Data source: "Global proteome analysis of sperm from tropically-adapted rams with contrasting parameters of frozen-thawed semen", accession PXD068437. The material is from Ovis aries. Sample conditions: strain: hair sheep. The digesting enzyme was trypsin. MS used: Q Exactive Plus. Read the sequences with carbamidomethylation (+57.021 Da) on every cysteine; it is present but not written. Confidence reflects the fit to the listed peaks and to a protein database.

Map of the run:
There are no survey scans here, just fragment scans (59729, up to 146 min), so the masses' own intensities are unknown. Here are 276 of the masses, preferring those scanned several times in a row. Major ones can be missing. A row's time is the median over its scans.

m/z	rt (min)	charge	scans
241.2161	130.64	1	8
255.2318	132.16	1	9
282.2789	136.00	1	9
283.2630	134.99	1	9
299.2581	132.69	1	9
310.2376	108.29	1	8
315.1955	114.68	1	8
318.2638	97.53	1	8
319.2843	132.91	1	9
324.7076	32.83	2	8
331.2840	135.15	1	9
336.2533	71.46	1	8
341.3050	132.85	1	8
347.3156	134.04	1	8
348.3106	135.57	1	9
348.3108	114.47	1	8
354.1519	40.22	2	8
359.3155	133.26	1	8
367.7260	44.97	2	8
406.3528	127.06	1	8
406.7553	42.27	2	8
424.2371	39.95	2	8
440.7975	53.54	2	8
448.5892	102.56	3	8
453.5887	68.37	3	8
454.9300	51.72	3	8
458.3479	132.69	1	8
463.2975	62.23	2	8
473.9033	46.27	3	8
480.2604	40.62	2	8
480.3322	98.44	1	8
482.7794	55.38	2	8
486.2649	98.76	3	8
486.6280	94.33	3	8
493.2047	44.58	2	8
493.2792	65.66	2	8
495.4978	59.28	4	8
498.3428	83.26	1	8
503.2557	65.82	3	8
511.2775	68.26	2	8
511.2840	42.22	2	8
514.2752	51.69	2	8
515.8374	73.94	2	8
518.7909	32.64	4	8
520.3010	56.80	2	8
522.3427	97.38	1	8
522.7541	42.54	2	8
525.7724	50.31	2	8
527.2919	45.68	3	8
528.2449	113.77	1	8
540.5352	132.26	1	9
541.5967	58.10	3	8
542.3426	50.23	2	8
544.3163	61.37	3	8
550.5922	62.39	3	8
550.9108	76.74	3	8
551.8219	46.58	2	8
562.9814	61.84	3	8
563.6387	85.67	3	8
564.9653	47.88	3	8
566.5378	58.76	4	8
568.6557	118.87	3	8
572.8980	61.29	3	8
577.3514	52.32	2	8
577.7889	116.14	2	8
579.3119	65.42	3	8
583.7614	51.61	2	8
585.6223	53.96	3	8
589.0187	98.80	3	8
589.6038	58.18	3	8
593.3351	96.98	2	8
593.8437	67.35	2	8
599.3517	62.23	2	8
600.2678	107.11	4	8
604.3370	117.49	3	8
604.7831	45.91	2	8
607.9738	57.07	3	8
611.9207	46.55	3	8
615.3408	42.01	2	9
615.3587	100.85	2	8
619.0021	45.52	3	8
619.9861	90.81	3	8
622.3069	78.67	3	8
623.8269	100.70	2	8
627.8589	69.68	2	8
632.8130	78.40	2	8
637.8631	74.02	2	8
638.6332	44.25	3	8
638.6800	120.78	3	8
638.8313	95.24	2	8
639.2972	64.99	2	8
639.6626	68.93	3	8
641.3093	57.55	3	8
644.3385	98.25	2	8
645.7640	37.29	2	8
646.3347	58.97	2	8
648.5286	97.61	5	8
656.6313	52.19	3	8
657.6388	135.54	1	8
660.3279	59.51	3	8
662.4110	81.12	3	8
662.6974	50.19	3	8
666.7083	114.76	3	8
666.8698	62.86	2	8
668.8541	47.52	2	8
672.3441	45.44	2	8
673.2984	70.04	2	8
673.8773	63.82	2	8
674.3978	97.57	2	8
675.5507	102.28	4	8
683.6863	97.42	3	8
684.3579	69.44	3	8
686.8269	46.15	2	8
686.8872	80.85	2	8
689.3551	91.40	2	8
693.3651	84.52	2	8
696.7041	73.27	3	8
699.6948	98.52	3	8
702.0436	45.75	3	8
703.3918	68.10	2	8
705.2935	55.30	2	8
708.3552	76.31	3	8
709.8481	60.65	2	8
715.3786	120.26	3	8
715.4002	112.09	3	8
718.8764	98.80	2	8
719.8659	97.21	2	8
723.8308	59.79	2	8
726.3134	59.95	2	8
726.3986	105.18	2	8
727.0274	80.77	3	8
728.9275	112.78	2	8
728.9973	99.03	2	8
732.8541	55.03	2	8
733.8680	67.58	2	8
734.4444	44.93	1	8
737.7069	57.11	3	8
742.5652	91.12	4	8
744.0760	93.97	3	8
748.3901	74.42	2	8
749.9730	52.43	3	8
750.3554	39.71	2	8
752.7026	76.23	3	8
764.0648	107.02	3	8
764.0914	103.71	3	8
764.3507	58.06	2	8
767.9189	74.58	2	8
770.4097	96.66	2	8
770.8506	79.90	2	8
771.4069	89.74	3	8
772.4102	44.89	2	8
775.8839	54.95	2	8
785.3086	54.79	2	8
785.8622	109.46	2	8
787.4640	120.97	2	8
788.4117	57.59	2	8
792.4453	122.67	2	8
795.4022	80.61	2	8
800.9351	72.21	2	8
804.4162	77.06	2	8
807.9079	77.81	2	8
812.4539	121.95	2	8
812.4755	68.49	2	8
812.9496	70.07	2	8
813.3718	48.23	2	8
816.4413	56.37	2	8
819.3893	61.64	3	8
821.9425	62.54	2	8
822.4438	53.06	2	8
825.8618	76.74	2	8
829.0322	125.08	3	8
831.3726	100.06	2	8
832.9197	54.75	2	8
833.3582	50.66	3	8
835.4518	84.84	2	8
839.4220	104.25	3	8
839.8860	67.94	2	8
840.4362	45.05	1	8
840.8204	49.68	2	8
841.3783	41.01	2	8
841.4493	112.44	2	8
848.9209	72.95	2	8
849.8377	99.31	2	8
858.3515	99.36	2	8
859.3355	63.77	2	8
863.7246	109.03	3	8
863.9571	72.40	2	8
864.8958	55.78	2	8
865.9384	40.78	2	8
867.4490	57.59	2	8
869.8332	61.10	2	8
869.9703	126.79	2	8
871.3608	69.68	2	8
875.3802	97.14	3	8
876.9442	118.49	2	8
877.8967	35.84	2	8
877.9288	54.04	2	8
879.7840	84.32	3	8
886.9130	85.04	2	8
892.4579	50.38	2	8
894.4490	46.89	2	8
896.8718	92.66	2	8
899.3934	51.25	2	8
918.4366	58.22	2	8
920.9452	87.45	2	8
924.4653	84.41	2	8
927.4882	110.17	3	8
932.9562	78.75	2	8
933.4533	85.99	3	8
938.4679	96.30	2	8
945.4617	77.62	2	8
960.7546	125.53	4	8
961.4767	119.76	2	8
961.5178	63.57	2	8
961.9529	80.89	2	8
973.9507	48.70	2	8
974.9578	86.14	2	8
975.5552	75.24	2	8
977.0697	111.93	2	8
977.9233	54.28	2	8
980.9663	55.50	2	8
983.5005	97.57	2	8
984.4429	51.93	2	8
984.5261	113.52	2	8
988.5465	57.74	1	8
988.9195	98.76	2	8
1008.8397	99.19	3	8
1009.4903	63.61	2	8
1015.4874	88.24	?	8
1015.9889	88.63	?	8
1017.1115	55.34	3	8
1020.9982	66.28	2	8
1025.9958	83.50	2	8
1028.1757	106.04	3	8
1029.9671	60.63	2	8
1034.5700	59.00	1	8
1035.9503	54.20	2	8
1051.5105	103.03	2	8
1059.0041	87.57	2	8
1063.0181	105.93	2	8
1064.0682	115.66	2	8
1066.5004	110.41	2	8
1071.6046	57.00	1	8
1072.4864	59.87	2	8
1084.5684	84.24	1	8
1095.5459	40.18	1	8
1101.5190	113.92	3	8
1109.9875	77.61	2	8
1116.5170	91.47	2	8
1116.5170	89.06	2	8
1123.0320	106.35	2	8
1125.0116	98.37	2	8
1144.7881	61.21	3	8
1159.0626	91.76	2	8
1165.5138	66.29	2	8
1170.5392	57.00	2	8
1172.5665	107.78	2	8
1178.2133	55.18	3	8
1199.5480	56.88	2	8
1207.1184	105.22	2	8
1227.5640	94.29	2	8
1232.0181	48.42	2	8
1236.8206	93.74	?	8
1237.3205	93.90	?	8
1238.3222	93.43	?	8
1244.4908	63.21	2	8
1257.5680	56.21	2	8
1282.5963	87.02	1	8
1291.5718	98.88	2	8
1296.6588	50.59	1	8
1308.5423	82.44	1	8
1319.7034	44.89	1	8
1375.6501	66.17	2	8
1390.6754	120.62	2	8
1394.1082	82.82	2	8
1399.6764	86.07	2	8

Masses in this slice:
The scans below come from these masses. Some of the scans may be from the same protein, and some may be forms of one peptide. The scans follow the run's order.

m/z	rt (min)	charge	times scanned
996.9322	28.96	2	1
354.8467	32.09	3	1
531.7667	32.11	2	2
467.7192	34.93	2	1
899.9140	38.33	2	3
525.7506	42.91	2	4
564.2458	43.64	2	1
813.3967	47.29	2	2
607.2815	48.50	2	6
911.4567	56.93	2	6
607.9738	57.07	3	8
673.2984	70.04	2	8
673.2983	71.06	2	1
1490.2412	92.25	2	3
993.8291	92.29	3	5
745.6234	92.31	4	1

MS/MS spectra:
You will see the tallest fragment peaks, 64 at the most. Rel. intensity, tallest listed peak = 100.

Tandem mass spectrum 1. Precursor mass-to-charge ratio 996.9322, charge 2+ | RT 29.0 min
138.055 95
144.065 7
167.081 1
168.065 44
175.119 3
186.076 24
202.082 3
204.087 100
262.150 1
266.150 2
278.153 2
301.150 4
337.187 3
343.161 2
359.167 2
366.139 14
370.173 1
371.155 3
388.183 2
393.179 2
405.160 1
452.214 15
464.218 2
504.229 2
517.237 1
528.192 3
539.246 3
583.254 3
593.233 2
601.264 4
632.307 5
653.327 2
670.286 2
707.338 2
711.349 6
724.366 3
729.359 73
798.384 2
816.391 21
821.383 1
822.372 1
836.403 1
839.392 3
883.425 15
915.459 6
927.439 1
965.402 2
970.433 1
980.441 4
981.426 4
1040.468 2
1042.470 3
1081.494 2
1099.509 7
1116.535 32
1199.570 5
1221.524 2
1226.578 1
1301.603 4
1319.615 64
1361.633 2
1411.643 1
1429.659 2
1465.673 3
Labelled peaks: 278.153 = y2 +MK | 393.179 = y3 +D | 464.218 = y4 +A | 632.307 = y6 +PA | 729.359 = y7 +P | 816.391 = y8 +S | 915.459 = y9 +V | 202.082 = b2 +SN | 301.150 = b3 +V | 388.183 = b4 +S | 653.327 = b7 +PPA | 724.366 = b8 +A | 839.392 = b9 +D | 970.433 = b10 +M | 711.349 = y7-H2O | 798.384 = y8-H2O | 370.173 = b4-H2O | 371.155 = b4-NH3 | 707.338 = b8-NH3 | 821.383 = b9-H2O | 138.055 = HexNAc fragment oxonium | 144.065 = HexNAc fragment oxonium | 168.065 = HexNAc-2H2O oxonium | 186.076 = HexNAc-H2O oxonium | 204.087 = HexNAc oxonium | 366.139 = HexHexNAc oxonium | 528.192 = Hex2HexNAc oxonium | 1116.535 = Y0 | 1319.615 = Y1 | 1465.673 = Y1+Fuc | 266.150 = internal PPA | 337.187 = internal PPAA | 452.214 = internal PPAAD | 583.254 = internal PPAADM
Assignment: SN(HexNAc2Hex2Fuc1)VSPPAADMK, 90%
Protein: GLIPR1 like 1 (GLIPR1L1, A0AC11AZA1)

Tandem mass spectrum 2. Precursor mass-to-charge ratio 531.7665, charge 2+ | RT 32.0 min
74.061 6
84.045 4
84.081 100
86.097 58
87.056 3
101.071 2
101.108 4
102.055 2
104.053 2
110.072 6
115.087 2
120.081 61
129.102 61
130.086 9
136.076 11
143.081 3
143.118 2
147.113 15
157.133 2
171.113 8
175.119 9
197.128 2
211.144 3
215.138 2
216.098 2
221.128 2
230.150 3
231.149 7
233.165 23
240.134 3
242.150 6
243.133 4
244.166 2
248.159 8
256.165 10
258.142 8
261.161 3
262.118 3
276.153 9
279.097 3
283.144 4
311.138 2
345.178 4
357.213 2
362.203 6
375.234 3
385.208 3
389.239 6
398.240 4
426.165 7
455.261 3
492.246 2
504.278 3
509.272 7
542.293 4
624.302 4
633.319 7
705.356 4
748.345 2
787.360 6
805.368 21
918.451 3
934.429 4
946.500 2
Labelled peaks: 147.113 = y1 +K | 248.159 = y2 +T | 362.203 = y3 +N | 509.272 = y4 +F | 624.302 = y5 +D | 787.360 = y6 +Y | 934.429 = y7 +F | 129.102 = y1-H2O | 130.086 = y1-NH3 | 230.150 = y2-H2O | 345.178 = y3-NH3 | 492.246 = y4-NH3 | 101.108 = a1 | 426.165 = internal FYD | 74.061 = immonium T | 84.081 = immonium K-NH3 | 87.056 = immonium N | 120.081 = immonium F | 136.076 = immonium Y
Assignment: KFYDFNTK, 99%
Protein: GLIPR1 like 1 (GLIPR1L1, A0AC11AZA1)

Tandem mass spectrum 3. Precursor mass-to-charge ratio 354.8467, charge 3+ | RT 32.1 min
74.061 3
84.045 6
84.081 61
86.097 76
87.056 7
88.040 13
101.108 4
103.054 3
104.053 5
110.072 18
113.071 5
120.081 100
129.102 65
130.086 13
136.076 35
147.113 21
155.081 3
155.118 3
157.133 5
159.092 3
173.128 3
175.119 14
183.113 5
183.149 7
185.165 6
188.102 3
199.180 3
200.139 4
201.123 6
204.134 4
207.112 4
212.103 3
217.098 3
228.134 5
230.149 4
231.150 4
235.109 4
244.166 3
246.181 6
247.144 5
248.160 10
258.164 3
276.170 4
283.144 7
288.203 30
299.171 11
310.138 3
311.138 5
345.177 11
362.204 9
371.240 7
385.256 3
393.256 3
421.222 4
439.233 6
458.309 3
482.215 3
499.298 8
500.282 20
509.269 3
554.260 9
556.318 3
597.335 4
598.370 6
The same neutral mass as scan 2, at another charge and at about the same time. The peaks in common include scan 2's y1, y2, y3 and y4.
Labelled peaks: 147.113 = y1 +K | 74.061 = y1²⁺ | 248.160 = y2 +T | 362.204 = y3 +N | 509.269 = y4 +F | 276.170 = b2 +KF | 439.233 = b3 +Y | 554.260 = b4 +D | 129.102 = y1-H2O | 130.086 = y1-NH3 | 230.149 = y2-H2O | 345.177 = y3-NH3 | 421.222 = b3-H2O | 101.108 = a1 | 84.081 = immonium K-NH3 | 87.056 = immonium N | 88.040 = immonium D | 120.081 = immonium F | 136.076 = immonium Y
Assignment: KFYDFNTK, 99%
Protein: GLIPR1 like 1 (GLIPR1L1, A0AC11AZA1)

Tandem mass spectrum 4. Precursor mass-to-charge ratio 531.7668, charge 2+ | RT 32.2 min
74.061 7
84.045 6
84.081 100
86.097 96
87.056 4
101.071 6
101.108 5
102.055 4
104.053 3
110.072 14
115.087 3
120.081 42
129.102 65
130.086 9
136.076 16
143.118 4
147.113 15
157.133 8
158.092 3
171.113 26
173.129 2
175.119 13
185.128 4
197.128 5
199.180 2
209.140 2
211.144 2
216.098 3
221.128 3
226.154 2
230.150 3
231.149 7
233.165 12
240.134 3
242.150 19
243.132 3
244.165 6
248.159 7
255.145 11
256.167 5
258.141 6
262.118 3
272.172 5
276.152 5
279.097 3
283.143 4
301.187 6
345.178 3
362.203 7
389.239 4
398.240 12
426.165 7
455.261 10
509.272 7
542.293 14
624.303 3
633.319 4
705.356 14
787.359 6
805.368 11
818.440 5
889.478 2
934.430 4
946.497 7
Same precursor as scan 2 and at about the same time. Recurring here: that scan's y1, y2, y3, y4, y5, y6 and y7.
Labelled peaks: 147.113 = y1 +K | 248.159 = y2 +T | 362.203 = y3 +N | 509.272 = y4 +F | 624.303 = y5 +D | 787.359 = y6 +Y | 934.430 = y7 +F | 129.102 = y1-H2O | 130.086 = y1-NH3 | 230.150 = y2-H2O | 345.178 = y3-NH3 | 101.108 = a1 | 74.061 = immonium T | 84.081 = immonium K-NH3 | 87.056 = immonium N | 120.081 = immonium F | 136.076 = immonium Y
Assignment: KFYDFNTK, 99%
Protein: GLIPR1 like 1 (GLIPR1L1, A0AC11AZA1)

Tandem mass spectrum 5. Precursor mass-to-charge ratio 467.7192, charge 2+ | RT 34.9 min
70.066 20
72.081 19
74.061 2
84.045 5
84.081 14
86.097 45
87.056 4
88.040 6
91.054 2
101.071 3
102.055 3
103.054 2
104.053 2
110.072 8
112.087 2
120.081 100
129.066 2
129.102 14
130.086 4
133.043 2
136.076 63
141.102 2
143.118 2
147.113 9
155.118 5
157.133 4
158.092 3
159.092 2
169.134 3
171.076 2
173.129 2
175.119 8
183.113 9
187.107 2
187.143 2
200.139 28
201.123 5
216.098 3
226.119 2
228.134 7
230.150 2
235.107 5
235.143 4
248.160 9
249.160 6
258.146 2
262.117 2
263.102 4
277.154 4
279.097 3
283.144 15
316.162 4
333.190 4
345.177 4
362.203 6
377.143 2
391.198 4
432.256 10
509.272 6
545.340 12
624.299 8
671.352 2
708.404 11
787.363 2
Relative to scan 3, this peptide measures about 128.09 Da lighter. Recurring here: that scan's y1, y2, y3 and y4.
Labelled peaks: 147.113 = y1 +K | 248.160 = y2 +T | 362.203 = y3 +N | 509.272 = y4 +F | 624.299 = y5 +D | 787.363 = y6 +Y | 129.102 = y1-H2O | 130.086 = y1-NH3 | 230.150 = y2-H2O | 345.177 = y3-NH3 | 283.144 = a2 | 216.098 = internal NT | 235.107 = internal DF-CO | 262.117 = internal FN | 263.102 = internal DF | 279.097 = internal YD | 377.143 = internal DFN | 74.061 = immonium T | 84.081 = immonium K-NH3 | 87.056 = immonium N | 88.040 = immonium D | 120.081 = immonium F | 136.076 = immonium Y
Assignment: FYDFNTK, 99%
Protein: GLIPR1 like 1 (GLIPR1L1, A0AC11AZA1)
Likely also present: NLYIVTGR, charge 2, m/z 468.27; its peaks: 175.119 = y1 | 228.134 = b2 | 333.190 = y3 | 391.198 = b3 | 432.256 = y4 | 545.340 = y5 | 708.404 = y6

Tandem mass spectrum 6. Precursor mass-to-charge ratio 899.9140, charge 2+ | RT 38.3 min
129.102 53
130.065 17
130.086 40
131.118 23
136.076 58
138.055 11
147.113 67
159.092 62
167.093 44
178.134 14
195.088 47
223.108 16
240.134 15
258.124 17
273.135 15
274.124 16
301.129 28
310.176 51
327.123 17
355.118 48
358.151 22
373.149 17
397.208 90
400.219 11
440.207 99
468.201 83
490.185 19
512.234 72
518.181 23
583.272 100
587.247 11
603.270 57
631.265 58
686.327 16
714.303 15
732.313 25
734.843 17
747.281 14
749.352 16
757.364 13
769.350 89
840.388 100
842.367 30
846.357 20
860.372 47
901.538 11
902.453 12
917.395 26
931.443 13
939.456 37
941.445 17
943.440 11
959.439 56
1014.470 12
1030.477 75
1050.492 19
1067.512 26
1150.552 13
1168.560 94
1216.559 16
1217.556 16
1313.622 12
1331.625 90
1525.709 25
Labelled peaks: 147.113 = y1 +K | 310.176 = y2 +Y | 397.208 = y3 +S | 512.234 = y4 +D | 583.272 = y5 +A | 769.350 = y6 +W | 840.388 = y7 +A | 939.456 = y8 +V | 1067.512 = y9 +Q | 1168.560 = y10 +T | 1331.625 = y11 +Y | 734.843 = y12²⁺ +H | 1525.709 = y13 +G | 274.124 = b2 +IC | 468.201 = b4 +GH | 631.265 = b5 +Y | 732.313 = b6 +T | 860.372 = b7 +Q | 959.439 = b8 +V | 1030.477 = b9 +A | 1216.559 = b10 +W | 129.102 = y1-H2O | 130.086 = y1-NH3 | 1050.492 = y9-NH3 | 1150.552 = y10-H2O | 1313.622 = y11-H2O | 714.303 = b6-H2O | 842.367 = b7-H2O | 440.207 = a4 | 603.270 = a5 | 931.443 = a8 | 167.093 = internal GH-CO | 195.088 = internal GH | 258.124 = internal AW | 273.135 = internal HY-CO | 301.129 = internal HY | 355.118 = internal CGH | 358.151 = internal GHY | 373.149 = internal WAD | 400.219 = internal TQVA | 518.181 = internal CGHY | 136.076 = immonium Y | 159.092 = immonium W | 1217.556 = b10 isotope
Assignment: ICGHYTQVAWADSYK, 99%
Protein: GLIPR1 like 1 (GLIPR1L1, A0AC11AZA1)

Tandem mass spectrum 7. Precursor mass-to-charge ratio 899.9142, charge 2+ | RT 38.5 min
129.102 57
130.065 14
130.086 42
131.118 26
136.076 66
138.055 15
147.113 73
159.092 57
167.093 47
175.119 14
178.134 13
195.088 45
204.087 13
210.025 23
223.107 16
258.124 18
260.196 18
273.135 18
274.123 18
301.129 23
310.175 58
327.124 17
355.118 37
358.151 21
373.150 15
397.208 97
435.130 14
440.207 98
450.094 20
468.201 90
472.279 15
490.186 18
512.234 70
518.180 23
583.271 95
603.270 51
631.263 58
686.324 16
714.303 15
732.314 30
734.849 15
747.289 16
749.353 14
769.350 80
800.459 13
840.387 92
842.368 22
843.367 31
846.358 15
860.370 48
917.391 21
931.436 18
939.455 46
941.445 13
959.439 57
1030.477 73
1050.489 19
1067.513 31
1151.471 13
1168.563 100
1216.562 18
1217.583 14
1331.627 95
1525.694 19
Same precursor as scan 6 and at about the same time. The peaks in common include that scan's y6, y7, y8, y9, y10, y11, y12²⁺ and y13.
Labelled peaks: 147.113 = y1 +K | 310.175 = y2 +Y | 397.208 = y3 +S | 512.234 = y4 +D | 583.271 = y5 +A | 769.350 = y6 +W | 840.387 = y7 +A | 939.455 = y8 +V | 1067.513 = y9 +Q | 1168.563 = y10 +T | 1331.627 = y11 +Y | 734.849 = y12²⁺ +H | 1525.694 = y13 +G | 843.367 = y14²⁺ +C | 274.123 = b2 +IC | 468.201 = b4 +GH | 631.263 = b5 +Y | 732.314 = b6 +T | 860.370 = b7 +Q | 959.439 = b8 +V | 1030.477 = b9 +A | 1216.562 = b10 +W | 129.102 = y1-H2O | 130.086 = y1-NH3 | 1050.489 = y9-NH3 | 714.303 = b6-H2O | 440.207 = a4 | 603.270 = a5 | 167.093 = internal GH-CO | 195.088 = internal GH | 258.124 = internal AW | 273.135 = internal HY-CO | 301.129 = internal HY | 355.118 = internal CGH | 358.151 = internal GHY | 373.150 = internal WAD | 518.180 = internal CGHY | 136.076 = immonium Y | 159.092 = immonium W
Assignment: ICGHYTQVAWADSYK, 99%
Protein: GLIPR1 like 1 (GLIPR1L1, A0AC11AZA1)

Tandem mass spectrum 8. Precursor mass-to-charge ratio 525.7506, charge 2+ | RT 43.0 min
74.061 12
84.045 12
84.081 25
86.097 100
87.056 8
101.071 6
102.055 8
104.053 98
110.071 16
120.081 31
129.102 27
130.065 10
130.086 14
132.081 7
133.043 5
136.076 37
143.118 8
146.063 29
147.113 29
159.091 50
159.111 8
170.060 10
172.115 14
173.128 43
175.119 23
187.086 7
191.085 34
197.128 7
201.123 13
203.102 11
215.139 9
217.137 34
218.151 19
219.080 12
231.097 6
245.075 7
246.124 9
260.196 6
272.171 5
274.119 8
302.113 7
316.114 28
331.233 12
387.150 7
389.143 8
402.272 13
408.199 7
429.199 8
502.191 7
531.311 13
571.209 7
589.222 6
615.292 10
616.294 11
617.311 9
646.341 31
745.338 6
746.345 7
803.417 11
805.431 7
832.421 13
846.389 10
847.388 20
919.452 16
Labelled peaks: 147.113 = y1 +K | 218.151 = y2 +A | 331.233 = y3 +L | 402.272 = y4 +A | 531.311 = y5 +E | 646.341 = y6 +D | 832.421 = y7 +W | 919.452 = y8 +S | 219.080 = b2 +MS | 129.102 = y1-H2O | 130.086 = y1-NH3 | 201.123 = y2-NH3 | 408.199 = y7-NH3²⁺ | 387.150 = b3-H2O | 191.085 = a2 | 245.075 = internal DE | 246.124 = internal SW-CO | 274.119 = internal SW | 302.113 = internal WD | 316.114 = internal DEA | 389.143 = internal SWD | 429.199 = internal DEAL | 502.191 = internal WDEA | 84.045 = immonium E-H2O | 84.081 = immonium K-NH3 | 86.097 = immonium L/I | 102.055 = immonium E | 104.053 = immonium M | 159.091 = immonium W
Assignment: MSWDEALAK, 99%
Protein: GLIPR1 like 1 (GLIPR1L1, A0AC11AZA1)

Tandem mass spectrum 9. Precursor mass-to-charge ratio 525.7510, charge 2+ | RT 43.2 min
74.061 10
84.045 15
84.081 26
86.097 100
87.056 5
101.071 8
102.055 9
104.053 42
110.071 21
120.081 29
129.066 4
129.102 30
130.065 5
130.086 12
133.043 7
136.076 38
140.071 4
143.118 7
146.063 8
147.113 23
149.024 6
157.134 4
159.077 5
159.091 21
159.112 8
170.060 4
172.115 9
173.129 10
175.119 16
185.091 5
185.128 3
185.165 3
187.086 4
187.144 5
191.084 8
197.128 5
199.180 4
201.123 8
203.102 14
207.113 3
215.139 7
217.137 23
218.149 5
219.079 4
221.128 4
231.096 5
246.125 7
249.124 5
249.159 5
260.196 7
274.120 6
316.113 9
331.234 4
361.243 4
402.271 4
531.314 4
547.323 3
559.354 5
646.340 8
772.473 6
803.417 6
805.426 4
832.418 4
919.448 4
The same precursor as scan 8 and at about the same time. Recurring here: scan 8's y1, y2, y3, y4, y5, y6, y7 and y8.
Labelled peaks: 147.113 = y1 +K | 218.149 = y2 +A | 331.234 = y3 +L | 402.271 = y4 +A | 531.314 = y5 +E | 646.340 = y6 +D | 832.418 = y7 +W | 919.448 = y8 +S | 219.079 = b2 +MS | 129.102 = y1-H2O | 130.086 = y1-NH3 | 201.123 = y2-NH3 | 191.084 = a2 | 316.113 = internal DEA | 84.045 = immonium E-H2O | 84.081 = immonium K-NH3 | 86.097 = immonium L/I | 102.055 = immonium E | 104.053 = immonium M | 159.091 = immonium W
Assignment: MSWDEALAK, 99%
Protein: GLIPR1 like 1 (GLIPR1L1, A0AC11AZA1)

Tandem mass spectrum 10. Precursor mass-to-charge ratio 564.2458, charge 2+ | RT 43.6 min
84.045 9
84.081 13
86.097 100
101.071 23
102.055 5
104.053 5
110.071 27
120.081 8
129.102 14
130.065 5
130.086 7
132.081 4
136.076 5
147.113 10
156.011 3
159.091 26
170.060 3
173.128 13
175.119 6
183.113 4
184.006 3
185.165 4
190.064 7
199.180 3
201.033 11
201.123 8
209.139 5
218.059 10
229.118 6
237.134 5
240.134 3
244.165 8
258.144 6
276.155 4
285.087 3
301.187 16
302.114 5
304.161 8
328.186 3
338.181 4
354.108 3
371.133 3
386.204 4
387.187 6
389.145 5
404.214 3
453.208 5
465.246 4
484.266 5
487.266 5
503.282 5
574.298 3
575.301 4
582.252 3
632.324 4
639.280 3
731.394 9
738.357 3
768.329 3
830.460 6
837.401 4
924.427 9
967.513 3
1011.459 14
Labelled peaks: 175.119 = y1 +R | 304.161 = y2 +E | 582.252 = y4 +YD | 768.329 = y5 +W | 229.118 = b2 +ID | 201.123 = a2 | 84.045 = immonium E-H2O | 86.097 = immonium L/I | 102.055 = immonium E | 104.053 = immonium M | 136.076 = immonium Y | 159.091 = immonium W
Assignment: IDMWYDER, 70%
Protein: GLIPR1 like 1 (GLIPR1L1, A0AC11AZA1), if the peptide is right

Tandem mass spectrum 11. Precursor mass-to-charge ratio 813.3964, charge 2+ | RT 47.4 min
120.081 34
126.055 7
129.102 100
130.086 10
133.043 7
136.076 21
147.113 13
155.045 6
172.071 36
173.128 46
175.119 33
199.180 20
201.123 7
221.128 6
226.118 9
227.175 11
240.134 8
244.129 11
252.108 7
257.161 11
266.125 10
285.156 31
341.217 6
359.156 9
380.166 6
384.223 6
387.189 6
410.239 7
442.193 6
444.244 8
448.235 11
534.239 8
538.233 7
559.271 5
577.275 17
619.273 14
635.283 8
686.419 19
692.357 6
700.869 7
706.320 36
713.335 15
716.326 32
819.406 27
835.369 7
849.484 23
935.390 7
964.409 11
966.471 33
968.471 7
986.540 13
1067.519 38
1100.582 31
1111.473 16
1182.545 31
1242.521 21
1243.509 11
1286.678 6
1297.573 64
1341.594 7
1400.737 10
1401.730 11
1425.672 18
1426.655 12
Labelled peaks: 175.119 = y1 +R | 448.235 = y3 +CL | 577.275 = y4 +E | 706.320 = y5 +E | 819.406 = y6 +I | 966.471 = y7 +F | 1067.519 = y8 +T | 1182.545 = y9 +D | 1297.573 = y10 +D | 1425.672 = y11 +K | 713.335 = y11²⁺ | 201.123 = b2 +SI | 444.244 = b4 +KD | 559.271 = b5 +D | 173.128 = a2 | 359.156 = internal KDD | 120.081 = immonium F | 133.043 = immonium C(cam)
Assignment: SIKDDTFIEECLR, 99%
Protein: GLIPR1 like 1 (GLIPR1L1, A0AC11AZA1)

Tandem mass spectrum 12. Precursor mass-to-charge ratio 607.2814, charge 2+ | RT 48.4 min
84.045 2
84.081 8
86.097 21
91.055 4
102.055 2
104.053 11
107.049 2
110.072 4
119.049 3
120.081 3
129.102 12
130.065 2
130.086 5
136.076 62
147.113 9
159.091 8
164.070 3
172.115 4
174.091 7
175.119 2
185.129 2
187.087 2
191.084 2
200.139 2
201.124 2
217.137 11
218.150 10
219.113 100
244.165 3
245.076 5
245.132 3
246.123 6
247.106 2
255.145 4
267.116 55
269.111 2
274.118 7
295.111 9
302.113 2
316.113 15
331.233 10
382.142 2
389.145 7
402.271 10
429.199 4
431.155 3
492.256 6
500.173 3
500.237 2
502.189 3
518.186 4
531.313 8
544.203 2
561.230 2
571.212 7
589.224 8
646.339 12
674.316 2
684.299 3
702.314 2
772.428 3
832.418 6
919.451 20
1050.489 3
Against scan 9, the neutral mass is about 163.06 Da heavier. The peaks in common include scan 9's y1, y2, y3, y4, y5, y6, y7 and y8. Moved by the same mass: scan 9's b2 to 382.142 (b3 here).
Labelled peaks: 147.113 = y1 +K | 218.150 = y2 +A | 331.233 = y3 +L | 402.271 = y4 +A | 531.313 = y5 +E | 646.339 = y6 +D | 832.418 = y7 +W | 919.451 = y8 +S | 1050.489 = y9 +M | 295.111 = b2 +YM | 382.142 = b3 +S | 129.102 = y1-H2O | 130.086 = y1-NH3 | 200.139 = y2-H2O | 201.124 = y2-NH3 | 267.116 = a2 | 185.129 = internal AL | 245.076 = internal DE | 246.123 = internal SW-CO | 274.118 = internal SW | 302.113 = internal WD | 316.113 = internal DEA | 389.145 = internal SWD | 429.199 = internal DEAL | 431.155 = internal WDE | 502.189 = internal WDEA | 518.186 = internal SWDE | 84.045 = immonium E-H2O | 84.081 = immonium K-NH3 | 86.097 = immonium L/I | 102.055 = immonium E | 104.053 = immonium M | 136.076 = immonium Y | 159.091 = immonium W
Assignment: YMSWDEALAK, 99%
Protein: GLIPR1 like 1 (GLIPR1L1, A0AC11AZA1)

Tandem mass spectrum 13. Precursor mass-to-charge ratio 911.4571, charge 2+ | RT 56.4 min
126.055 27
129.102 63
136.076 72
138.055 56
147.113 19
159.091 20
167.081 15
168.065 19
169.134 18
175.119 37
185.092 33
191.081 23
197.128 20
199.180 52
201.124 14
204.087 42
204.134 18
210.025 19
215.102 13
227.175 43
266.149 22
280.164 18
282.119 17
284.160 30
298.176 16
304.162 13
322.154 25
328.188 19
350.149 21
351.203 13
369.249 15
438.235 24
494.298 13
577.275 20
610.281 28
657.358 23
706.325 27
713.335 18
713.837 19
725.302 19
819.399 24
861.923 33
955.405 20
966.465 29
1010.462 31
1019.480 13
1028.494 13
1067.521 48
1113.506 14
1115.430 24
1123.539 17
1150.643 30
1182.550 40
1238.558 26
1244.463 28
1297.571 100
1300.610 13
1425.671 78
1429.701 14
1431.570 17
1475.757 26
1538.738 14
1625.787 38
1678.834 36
Compared with scan 11, this peptide measures about 196.12 Da heavier. The peaks in common include scan 11's y5, y6, y7, y8, y9, y10, y11 and y11²⁺.
Labelled peaks: 175.119 = y1 +R | 577.275 = y4 +ECL | 706.325 = y5 +E | 819.399 = y6 +I | 966.465 = y7 +F | 1067.521 = y8 +T | 1182.550 = y9 +D | 1297.571 = y10 +D | 1425.671 = y11 +K | 713.335 = y11²⁺ | 1538.738 = y12 +I | 1625.787 = y13 +S | 861.923 = y14²⁺ +P | 197.128 = b2 +VP | 284.160 = b3 +S | 266.149 = b3-H2O | 169.134 = a2 | 280.164 = internal PSI-H2O | 298.176 = internal PSI | 713.837 = y11²⁺ isotope
Assignment: VPSIKDDTFIEECLR, 99%
Protein: GLIPR1 like 1 (GLIPR1L1, A0AC11AZA1)

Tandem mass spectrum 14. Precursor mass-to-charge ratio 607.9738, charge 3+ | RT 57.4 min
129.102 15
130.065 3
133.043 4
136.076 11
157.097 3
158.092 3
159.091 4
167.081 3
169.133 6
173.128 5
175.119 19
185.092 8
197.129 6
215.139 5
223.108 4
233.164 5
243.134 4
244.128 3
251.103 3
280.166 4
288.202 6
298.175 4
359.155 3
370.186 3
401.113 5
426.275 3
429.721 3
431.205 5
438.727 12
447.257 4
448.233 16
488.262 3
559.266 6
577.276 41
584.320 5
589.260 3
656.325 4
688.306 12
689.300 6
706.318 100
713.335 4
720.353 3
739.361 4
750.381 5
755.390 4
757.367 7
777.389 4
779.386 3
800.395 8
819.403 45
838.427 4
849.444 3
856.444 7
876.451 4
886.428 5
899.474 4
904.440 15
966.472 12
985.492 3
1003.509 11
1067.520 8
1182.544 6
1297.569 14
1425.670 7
The same neutral mass as scan 13, at another charge. The peaks in common include scan 13's y5, y6, y7, y8, y9, y10, y11 and y11²⁺.
Labelled peaks: 175.119 = y1 +R | 288.202 = y2 +L | 448.233 = y3 +C | 577.276 = y4 +E | 706.318 = y5 +E | 819.403 = y6 +I | 966.472 = y7 +F | 1067.520 = y8 +T | 1182.544 = y9 +D | 1297.569 = y10 +D | 1425.670 = y11 +K | 713.335 = y11²⁺ | 197.129 = b2 +VP | 755.390 = b7 | 856.444 = b8 +T | 1003.509 = b9 +F | 158.092 = y1-NH3 | 431.205 = y3-NH3 | 559.266 = y4-H2O | 688.306 = y5-H2O | 838.427 = b8-H2O | 985.492 = b9-H2O | 169.133 = a2 | 157.097 = internal PS-CO | 167.081 = internal PS-H2O | 185.092 = internal PS | 215.139 = internal IE-CO | 243.134 = internal IE | 244.128 = internal KD | 280.166 = internal PSI-H2O | 298.175 = internal PSI | 359.155 = internal KDD | 656.325 = internal PSIKDD | 133.043 = immonium C(cam)
Assignment: VPSIKDDTFIEECLR, 99%
Protein: GLIPR1 like 1 (GLIPR1L1, A0AC11AZA1)

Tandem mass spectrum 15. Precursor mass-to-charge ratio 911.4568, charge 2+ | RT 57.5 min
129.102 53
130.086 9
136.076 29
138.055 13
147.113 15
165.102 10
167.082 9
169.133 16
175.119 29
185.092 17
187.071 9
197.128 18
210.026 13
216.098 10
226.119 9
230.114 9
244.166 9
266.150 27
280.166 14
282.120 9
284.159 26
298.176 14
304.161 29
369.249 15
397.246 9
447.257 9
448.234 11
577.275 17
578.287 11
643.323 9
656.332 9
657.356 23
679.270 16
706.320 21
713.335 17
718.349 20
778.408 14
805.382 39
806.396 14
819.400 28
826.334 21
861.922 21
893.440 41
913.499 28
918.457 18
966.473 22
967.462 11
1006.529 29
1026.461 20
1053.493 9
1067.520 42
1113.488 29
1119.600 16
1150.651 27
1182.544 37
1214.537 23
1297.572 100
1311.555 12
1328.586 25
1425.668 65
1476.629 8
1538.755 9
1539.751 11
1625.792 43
The same neutral mass as scan 14, in a different charge state and at about the same time. Recurring here: scan 14's y5, y6, y7, y8, y9, y10, y11 and y11²⁺.
Labelled peaks: 175.119 = y1 +R | 448.234 = y3 +CL | 577.275 = y4 +E | 706.320 = y5 +E | 819.400 = y6 +I | 966.473 = y7 +F | 1067.520 = y8 +T | 1182.544 = y9 +D | 1297.572 = y10 +D | 1425.668 = y11 +K | 713.335 = y11²⁺ | 1538.755 = y12 +I | 1625.792 = y13 +S | 861.922 = y14²⁺ +P | 197.128 = b2 +VP | 284.159 = b3 +S | 397.246 = b4 +I | 266.150 = b3-H2O | 169.133 = a2 | 369.249 = a4 | 167.082 = internal PS-H2O | 185.092 = internal PS | 280.166 = internal PSI-H2O | 298.176 = internal PSI | 1539.751 = y12 isotope
Assignment: VPSIKDDTFIEECLR, 99%
Protein: GLIPR1 like 1 (GLIPR1L1, A0AC11AZA1)

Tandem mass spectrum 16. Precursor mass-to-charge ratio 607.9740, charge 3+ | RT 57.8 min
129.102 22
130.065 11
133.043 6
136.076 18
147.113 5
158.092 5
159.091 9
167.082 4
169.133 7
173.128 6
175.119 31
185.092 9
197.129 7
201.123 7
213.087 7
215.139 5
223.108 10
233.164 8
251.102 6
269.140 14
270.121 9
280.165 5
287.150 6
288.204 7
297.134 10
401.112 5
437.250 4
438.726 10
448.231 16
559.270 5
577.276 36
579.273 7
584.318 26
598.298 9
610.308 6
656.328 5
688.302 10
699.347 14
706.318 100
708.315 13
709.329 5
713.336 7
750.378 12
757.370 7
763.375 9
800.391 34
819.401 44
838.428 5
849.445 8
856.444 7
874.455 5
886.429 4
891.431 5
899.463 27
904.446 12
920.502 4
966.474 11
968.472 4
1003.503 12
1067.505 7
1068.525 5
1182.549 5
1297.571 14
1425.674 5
The same neutral mass as scan 13, in a different charge state. Shared peaks include scan 13's y5, y6, y7, y8, y9, y10, y11 and y11²⁺.
Labelled peaks: 175.119 = y1 +R | 288.204 = y2 +L | 448.231 = y3 +C | 577.276 = y4 +E | 706.318 = y5 +E | 819.401 = y6 +I | 966.474 = y7 +F | 1067.505 = y8 +T | 1182.549 = y9 +D | 1297.571 = y10 +D | 1425.674 = y11 +K | 713.336 = y11²⁺ | 197.129 = b2 +VP | 856.444 = b8 | 1003.503 = b9 +F | 158.092 = y1-NH3 | 559.270 = y4-H2O | 688.302 = y5-H2O | 838.428 = b8-H2O | 169.133 = a2 | 167.082 = internal PS-H2O | 173.128 = internal SI-CO | 185.092 = internal PS | 201.123 = internal SI | 656.328 = internal PSIKDD | 133.043 = immonium C(cam)
Assignment: VPSIKDDTFIEECLR, 99%
Protein: GLIPR1 like 1 (GLIPR1L1, A0AC11AZA1)

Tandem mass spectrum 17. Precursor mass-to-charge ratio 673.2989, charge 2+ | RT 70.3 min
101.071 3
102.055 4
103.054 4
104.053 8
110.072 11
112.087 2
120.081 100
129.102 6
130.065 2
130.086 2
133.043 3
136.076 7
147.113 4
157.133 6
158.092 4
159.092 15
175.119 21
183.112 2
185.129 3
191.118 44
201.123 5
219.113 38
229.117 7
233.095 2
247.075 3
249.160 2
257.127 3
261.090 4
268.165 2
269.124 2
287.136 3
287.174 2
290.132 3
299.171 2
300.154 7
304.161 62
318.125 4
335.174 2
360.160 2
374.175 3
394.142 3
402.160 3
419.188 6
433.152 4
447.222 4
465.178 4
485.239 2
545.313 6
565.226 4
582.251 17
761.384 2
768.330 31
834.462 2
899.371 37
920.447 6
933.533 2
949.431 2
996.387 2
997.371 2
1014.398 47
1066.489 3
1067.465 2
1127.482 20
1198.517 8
Labelled peaks: 175.119 = y1 +R | 304.161 = y2 +E | 419.188 = y3 +D | 582.251 = y4 +Y | 768.330 = y5 +W | 899.371 = y6 +M | 1014.398 = y7 +D | 1127.482 = y8 +I | 1198.517 = y9 +A | 219.113 = b2 +FA | 447.222 = b4 +ID | 158.092 = y1-NH3 | 287.136 = y2-NH3 | 402.160 = y3-NH3 | 565.226 = y4-NH3 | 996.387 = y7-H2O | 997.371 = y7-NH3 | 191.118 = a2 | 157.133 = internal AI-CO | 185.129 = internal AI | 201.123 = internal ID-CO | 229.117 = internal ID | 247.075 = internal DM | 290.132 = internal MW-CO | 300.154 = internal AID | 318.125 = internal MW | 360.160 = internal IDM | 433.152 = internal DMW | 465.178 = internal WYD | 102.055 = immonium E | 104.053 = immonium M | 112.087 = immonium R-NH3 | 120.081 = immonium F | 136.076 = immonium Y | 159.092 = immonium W
Assignment: FAIDMWYDER, 99%
Protein: GLIPR1 like 1 (GLIPR1L1, A0AC11AZA1)

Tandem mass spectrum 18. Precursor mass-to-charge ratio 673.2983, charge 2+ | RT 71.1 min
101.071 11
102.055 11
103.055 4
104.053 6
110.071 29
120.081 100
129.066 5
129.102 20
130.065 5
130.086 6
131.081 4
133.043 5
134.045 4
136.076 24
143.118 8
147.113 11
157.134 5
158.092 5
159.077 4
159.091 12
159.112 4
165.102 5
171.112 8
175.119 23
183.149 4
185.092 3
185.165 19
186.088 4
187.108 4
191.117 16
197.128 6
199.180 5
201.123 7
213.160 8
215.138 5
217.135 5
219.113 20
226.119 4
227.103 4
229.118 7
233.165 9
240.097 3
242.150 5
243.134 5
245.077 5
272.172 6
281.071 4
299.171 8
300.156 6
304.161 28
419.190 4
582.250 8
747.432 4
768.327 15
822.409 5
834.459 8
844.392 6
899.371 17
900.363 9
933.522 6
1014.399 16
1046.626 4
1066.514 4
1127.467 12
Same precursor as scan 17. Recurring here: scan 17's b2, y1, y2, y3, y4, y5, y6 and y7.
Labelled peaks: 175.119 = y1 +R | 304.161 = y2 +E | 419.190 = y3 +D | 582.250 = y4 +Y | 768.327 = y5 +W | 899.371 = y6 +M | 1014.399 = y7 +D | 219.113 = b2 +FA | 158.092 = y1-NH3 | 191.117 = a2 | 201.123 = internal ID-CO | 229.118 = internal ID | 245.077 = internal DE | 300.156 = internal AID | 102.055 = immonium E | 104.053 = immonium M | 120.081 = immonium F | 136.076 = immonium Y | 159.091 = immonium W
Assignment: FAIDMWYDER, 99%
Protein: GLIPR1 like 1 (GLIPR1L1, A0AC11AZA1)

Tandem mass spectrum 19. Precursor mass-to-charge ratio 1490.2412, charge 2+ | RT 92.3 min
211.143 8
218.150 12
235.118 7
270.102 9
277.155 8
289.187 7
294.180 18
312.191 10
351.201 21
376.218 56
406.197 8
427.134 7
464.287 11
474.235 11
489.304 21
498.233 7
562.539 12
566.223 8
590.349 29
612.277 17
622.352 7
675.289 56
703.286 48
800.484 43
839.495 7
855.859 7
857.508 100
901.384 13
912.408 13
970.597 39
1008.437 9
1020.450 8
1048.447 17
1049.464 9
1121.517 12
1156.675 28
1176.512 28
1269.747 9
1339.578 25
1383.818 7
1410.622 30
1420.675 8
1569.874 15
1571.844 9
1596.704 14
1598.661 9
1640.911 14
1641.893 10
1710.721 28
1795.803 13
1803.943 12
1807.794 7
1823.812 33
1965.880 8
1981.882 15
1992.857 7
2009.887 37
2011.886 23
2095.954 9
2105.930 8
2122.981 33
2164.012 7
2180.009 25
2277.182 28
Labelled peaks: 218.150 = y2 +AK | 289.187 = y3 +A | 376.218 = y4 +S | 489.304 = y5 +I | 590.349 = y6 +T | 800.484 = y8 +PL | 857.508 = y9 +G | 970.597 = y10 +L | 1156.675 = y11 +W | 1269.747 = y12 +L | 1383.818 = y13 +N | 1569.874 = y15 +GE | 1640.911 = y16 +A | 1803.943 = y17 +Y | 2277.182 = y21 | 277.155 = b2 +LY | 406.197 = b3 +E | 566.223 = b4 +C | 703.286 = b5 +H | 901.384 = b7 +PT | 1048.447 = b8 +F | 1176.512 = b9 +Q | 1339.578 = b10 +Y | 1410.622 = b11 +A | 1596.704 = b13 +GE | 1710.721 = b14 +N | 855.859 = b14²⁺ | 1823.812 = b15 +L | 912.408 = b15²⁺ | 2009.887 = b16 +W | 2122.981 = b17 +L | 2180.009 = b18 +G | 839.495 = y9-H2O | 1992.857 = b16-NH3 | 2105.930 = b17-NH3 | 675.289 = a5 | 1795.803 = a15 | 1981.882 = a16 | 211.143 = internal PL | 235.118 = internal HP | 294.180 = internal PLT-H2O | 312.191 = internal PLT | 474.235 = internal PTFQ
Assignment: LYECHPTFQYAGENLWLGPLTISAAK, 99%
Protein: GLIPR1 like 1 (GLIPR1L1, A0AC11AZA1)

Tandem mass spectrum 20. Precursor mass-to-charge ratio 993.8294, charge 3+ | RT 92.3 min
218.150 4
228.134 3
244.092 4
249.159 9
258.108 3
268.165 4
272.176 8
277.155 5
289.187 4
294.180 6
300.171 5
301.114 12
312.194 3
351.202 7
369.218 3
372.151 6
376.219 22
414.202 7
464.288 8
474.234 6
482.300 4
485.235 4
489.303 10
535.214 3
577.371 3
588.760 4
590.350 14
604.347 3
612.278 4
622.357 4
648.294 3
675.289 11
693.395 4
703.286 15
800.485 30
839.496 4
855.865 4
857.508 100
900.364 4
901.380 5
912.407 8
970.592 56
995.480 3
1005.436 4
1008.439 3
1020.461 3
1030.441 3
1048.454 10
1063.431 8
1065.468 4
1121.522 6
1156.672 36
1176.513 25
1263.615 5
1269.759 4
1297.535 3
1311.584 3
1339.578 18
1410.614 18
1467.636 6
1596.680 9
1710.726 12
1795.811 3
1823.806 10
The same neutral mass as scan 19, at another charge and at about the same time. Shared peaks include that scan's y4, y5, y6, y8, y9, y10, y11 and y12.
Labelled peaks: 218.150 = y2 +AK | 289.187 = y3 +A | 376.219 = y4 +S | 489.303 = y5 +I | 590.350 = y6 +T | 800.485 = y8 +PL | 857.508 = y9 +G | 970.592 = y10 +L | 1156.672 = y11 +W | 1269.759 = y12 +L | 277.155 = b2 +LY | 703.286 = b5 +ECH | 901.380 = b7 +PT | 1048.454 = b8 +F | 1176.513 = b9 +Q | 588.760 = b9²⁺ | 1339.578 = b10 +Y | 1410.614 = b11 +A | 1467.636 = b12 +G | 1596.680 = b13 +E | 1710.726 = b14 +N | 855.865 = b14²⁺ | 1823.806 = b15 +L | 912.407 = b15²⁺ | 1005.436 = b16²⁺ +W | 839.496 = y9-H2O | 1030.441 = b8-H2O | 249.159 = a2 | 675.289 = a5 | 1020.461 = a8 | 1311.584 = a10 | 1795.811 = a15 | 228.134 = internal NL | 244.092 = internal EN | 258.108 = internal AGE | 268.165 = internal LGP | 272.176 = internal LW-CO | 294.180 = internal PLT-H2O | 300.171 = internal LW | 301.114 = internal GEN | 312.194 = internal PLT | 372.151 = internal AGEN | 474.234 = internal PTFQ
Assignment: LYECHPTFQYAGENLWLGPLTISAAK, 99%
Protein: GLIPR1 like 1 (GLIPR1L1, A0AC11AZA1)

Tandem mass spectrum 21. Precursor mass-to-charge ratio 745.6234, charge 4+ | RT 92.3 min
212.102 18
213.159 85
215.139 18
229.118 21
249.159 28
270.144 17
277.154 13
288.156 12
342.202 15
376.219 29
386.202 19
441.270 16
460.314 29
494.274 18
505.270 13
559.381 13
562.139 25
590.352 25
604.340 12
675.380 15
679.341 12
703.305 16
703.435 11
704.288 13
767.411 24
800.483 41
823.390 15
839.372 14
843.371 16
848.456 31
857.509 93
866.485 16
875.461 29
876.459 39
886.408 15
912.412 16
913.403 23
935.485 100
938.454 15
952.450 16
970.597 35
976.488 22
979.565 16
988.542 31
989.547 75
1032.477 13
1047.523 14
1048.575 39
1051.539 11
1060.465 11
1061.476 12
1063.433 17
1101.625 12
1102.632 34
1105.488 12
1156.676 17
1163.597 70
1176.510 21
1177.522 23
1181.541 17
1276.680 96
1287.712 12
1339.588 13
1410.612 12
The same neutral mass as scan 20, at another charge and at about the same time. The peaks in common include scan 20's b11, b15²⁺, y4, y6, y8, y9, y10 and y11.
Labelled peaks: 376.219 = y4 | 590.352 = y6 +TI | 703.435 = y7 +L | 800.483 = y8 +P | 857.509 = y9 +G | 970.597 = y10 +L | 1156.676 = y11 +W | 277.154 = b2 +LY | 1176.510 = b9 | 1339.588 = b10 +Y | 1410.612 = b11 +A | 912.412 = b15²⁺ | 249.159 = a2 | 1177.522 = b9 isotope
Assignment: LYECHPTFQYAGENLWLGPLTISAAK, 90%
Protein: GLIPR1 like 1 (GLIPR1L1, A0AC11AZA1)
Likely also present: LVLDLSCEVSLLK, charge 2, m/z 744.92; its peaks: 213.159 = b2 | 441.270 = b4 | 460.314 = y4 | 559.381 = y5 | 848.456 = y7 | 935.485 = y8 | 1048.575 = y9 | 1163.597 = y10 | 1276.680 = y11

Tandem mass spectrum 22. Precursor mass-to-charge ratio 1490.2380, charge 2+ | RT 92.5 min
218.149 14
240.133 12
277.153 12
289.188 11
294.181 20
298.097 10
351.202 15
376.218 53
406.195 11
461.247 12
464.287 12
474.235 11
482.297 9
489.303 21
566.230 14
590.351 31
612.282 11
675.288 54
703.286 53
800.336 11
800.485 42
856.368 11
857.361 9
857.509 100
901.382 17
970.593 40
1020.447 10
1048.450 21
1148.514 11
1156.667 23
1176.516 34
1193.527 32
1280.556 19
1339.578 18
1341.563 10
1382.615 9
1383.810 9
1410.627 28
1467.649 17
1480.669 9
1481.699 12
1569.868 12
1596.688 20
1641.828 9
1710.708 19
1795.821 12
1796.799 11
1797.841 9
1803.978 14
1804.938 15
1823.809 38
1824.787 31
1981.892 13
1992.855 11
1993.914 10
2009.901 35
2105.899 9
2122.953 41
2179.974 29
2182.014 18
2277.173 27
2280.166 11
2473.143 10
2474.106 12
The same neutral mass as scan 21, at another charge and at about the same time. Shared peaks include scan 21's b10, b11, y4, y6, y8, y9, y10 and y11.
Labelled peaks: 218.149 = y2 +AK | 289.188 = y3 +A | 376.218 = y4 +S | 489.303 = y5 +I | 590.351 = y6 +T | 800.485 = y8 +PL | 857.509 = y9 +G | 970.593 = y10 +L | 1156.667 = y11 +W | 1383.810 = y13 +NL | 1569.868 = y15 +GE | 1803.978 = y17 +YA | 2277.173 = y21 | 277.153 = b2 +LY | 406.195 = b3 +E | 566.230 = b4 +C | 703.286 = b5 +H | 800.336 = b6 +P | 901.382 = b7 +T | 1048.450 = b8 +F | 1176.516 = b9 +Q | 1339.578 = b10 +Y | 1410.627 = b11 +A | 1467.649 = b12 +G | 1596.688 = b13 +E | 1710.708 = b14 +N | 1823.809 = b15 +L | 2009.901 = b16 +W | 2122.953 = b17 +L | 2179.974 = b18 +G | 1992.855 = b16-NH3 | 2473.143 = b21-H2O | 2474.106 = b21-NH3 | 675.288 = a5 | 1148.514 = a9 | 1382.615 = a11 | 1795.821 = a15 | 1981.892 = a16 | 1481.699 = prec-NH3²⁺ | 298.097 = internal CH | 474.235 = internal PTFQ
Assignment: LYECHPTFQYAGENLWLGPLTISAAK, 99%
Protein: GLIPR1 like 1 (GLIPR1L1, A0AC11AZA1)

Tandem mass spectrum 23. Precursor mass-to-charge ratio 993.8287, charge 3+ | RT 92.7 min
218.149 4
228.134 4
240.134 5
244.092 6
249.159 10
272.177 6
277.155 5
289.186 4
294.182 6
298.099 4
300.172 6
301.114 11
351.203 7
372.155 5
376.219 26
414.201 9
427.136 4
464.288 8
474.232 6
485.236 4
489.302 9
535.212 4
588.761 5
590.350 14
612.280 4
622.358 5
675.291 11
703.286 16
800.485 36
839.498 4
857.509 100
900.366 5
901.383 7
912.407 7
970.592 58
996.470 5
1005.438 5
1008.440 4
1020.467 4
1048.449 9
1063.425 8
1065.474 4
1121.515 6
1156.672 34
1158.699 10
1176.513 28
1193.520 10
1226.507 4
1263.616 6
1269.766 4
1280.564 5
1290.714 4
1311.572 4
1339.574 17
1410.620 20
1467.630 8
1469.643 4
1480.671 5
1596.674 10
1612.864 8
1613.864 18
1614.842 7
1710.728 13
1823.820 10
Same neutral mass as scan 21, in a different charge state and at about the same time. Shared peaks include that scan's b11, b15²⁺, y4, y6, y8, y9, y10 and y11.
Labelled peaks: 218.149 = y2 +AK | 289.186 = y3 +A | 376.219 = y4 +S | 489.302 = y5 +I | 590.350 = y6 +T | 800.485 = y8 +PL | 857.509 = y9 +G | 970.592 = y10 +L | 1156.672 = y11 +W | 1269.766 = y12 +L | 277.155 = b2 +LY | 703.286 = b5 +ECH | 901.383 = b7 +PT | 1048.449 = b8 +F | 1176.513 = b9 +Q | 588.761 = b9²⁺ | 1339.574 = b10 +Y | 1410.620 = b11 +A | 1467.630 = b12 +G | 1596.674 = b13 +E | 1710.728 = b14 +N | 1823.820 = b15 +L | 912.407 = b15²⁺ | 1005.438 = b16²⁺ +W | 839.498 = y9-H2O | 249.159 = a2 | 675.291 = a5 | 228.134 = internal NL | 244.092 = internal EN | 272.177 = internal LW-CO | 298.099 = internal CH | 300.172 = internal LW | 301.114 = internal GEN | 427.136 = internal ECH | 474.232 = internal PTFQ
Assignment: LYECHPTFQYAGENLWLGPLTISAAK, 99%
Protein: GLIPR1 like 1 (GLIPR1L1, A0AC11AZA1)

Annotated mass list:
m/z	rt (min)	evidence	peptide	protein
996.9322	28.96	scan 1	SN(HexNAc2Hex2Fuc1)VSPPAADMK	GLIPR1L1
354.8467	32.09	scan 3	KFYDFNTK	GLIPR1L1
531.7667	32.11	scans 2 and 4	KFYDFNTK	GLIPR1L1
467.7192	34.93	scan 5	FYDFNTK	GLIPR1L1
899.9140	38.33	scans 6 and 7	ICGHYTQVAWADSYK	GLIPR1L1
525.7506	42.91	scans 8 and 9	MSWDEALAK	GLIPR1L1
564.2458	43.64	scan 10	IDMWYDER (uncertain)	GLIPR1L1, if the peptide is right
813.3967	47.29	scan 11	SIKDDTFIEECLR	GLIPR1L1
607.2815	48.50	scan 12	YMSWDEALAK	GLIPR1L1
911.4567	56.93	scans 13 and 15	VPSIKDDTFIEECLR	GLIPR1L1
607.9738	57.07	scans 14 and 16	VPSIKDDTFIEECLR	GLIPR1L1
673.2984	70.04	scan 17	FAIDMWYDER	GLIPR1L1
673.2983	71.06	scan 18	FAIDMWYDER	GLIPR1L1
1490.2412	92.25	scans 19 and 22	LYECHPTFQYAGENLWLGPLTISAAK	GLIPR1L1
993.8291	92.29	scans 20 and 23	LYECHPTFQYAGENLWLGPLTISAAK	GLIPR1L1
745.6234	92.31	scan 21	LYECHPTFQYAGENLWLGPLTISAAK	GLIPR1L1

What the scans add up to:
- Scans 1, 2, 3, 4, 5, 6, 7, 8, 9, 11, 12, 13, 14, 15, 16, 17, 18, 19, 20, 21, 22 and 23: 10 peptides of GLIPR1 like 1 (GLIPR1L1, A0AC11AZA1). These scans cover residues 69-83, 90-110, 130-173 and 178-192 of its 284 residues. Scan 10 may belong here too.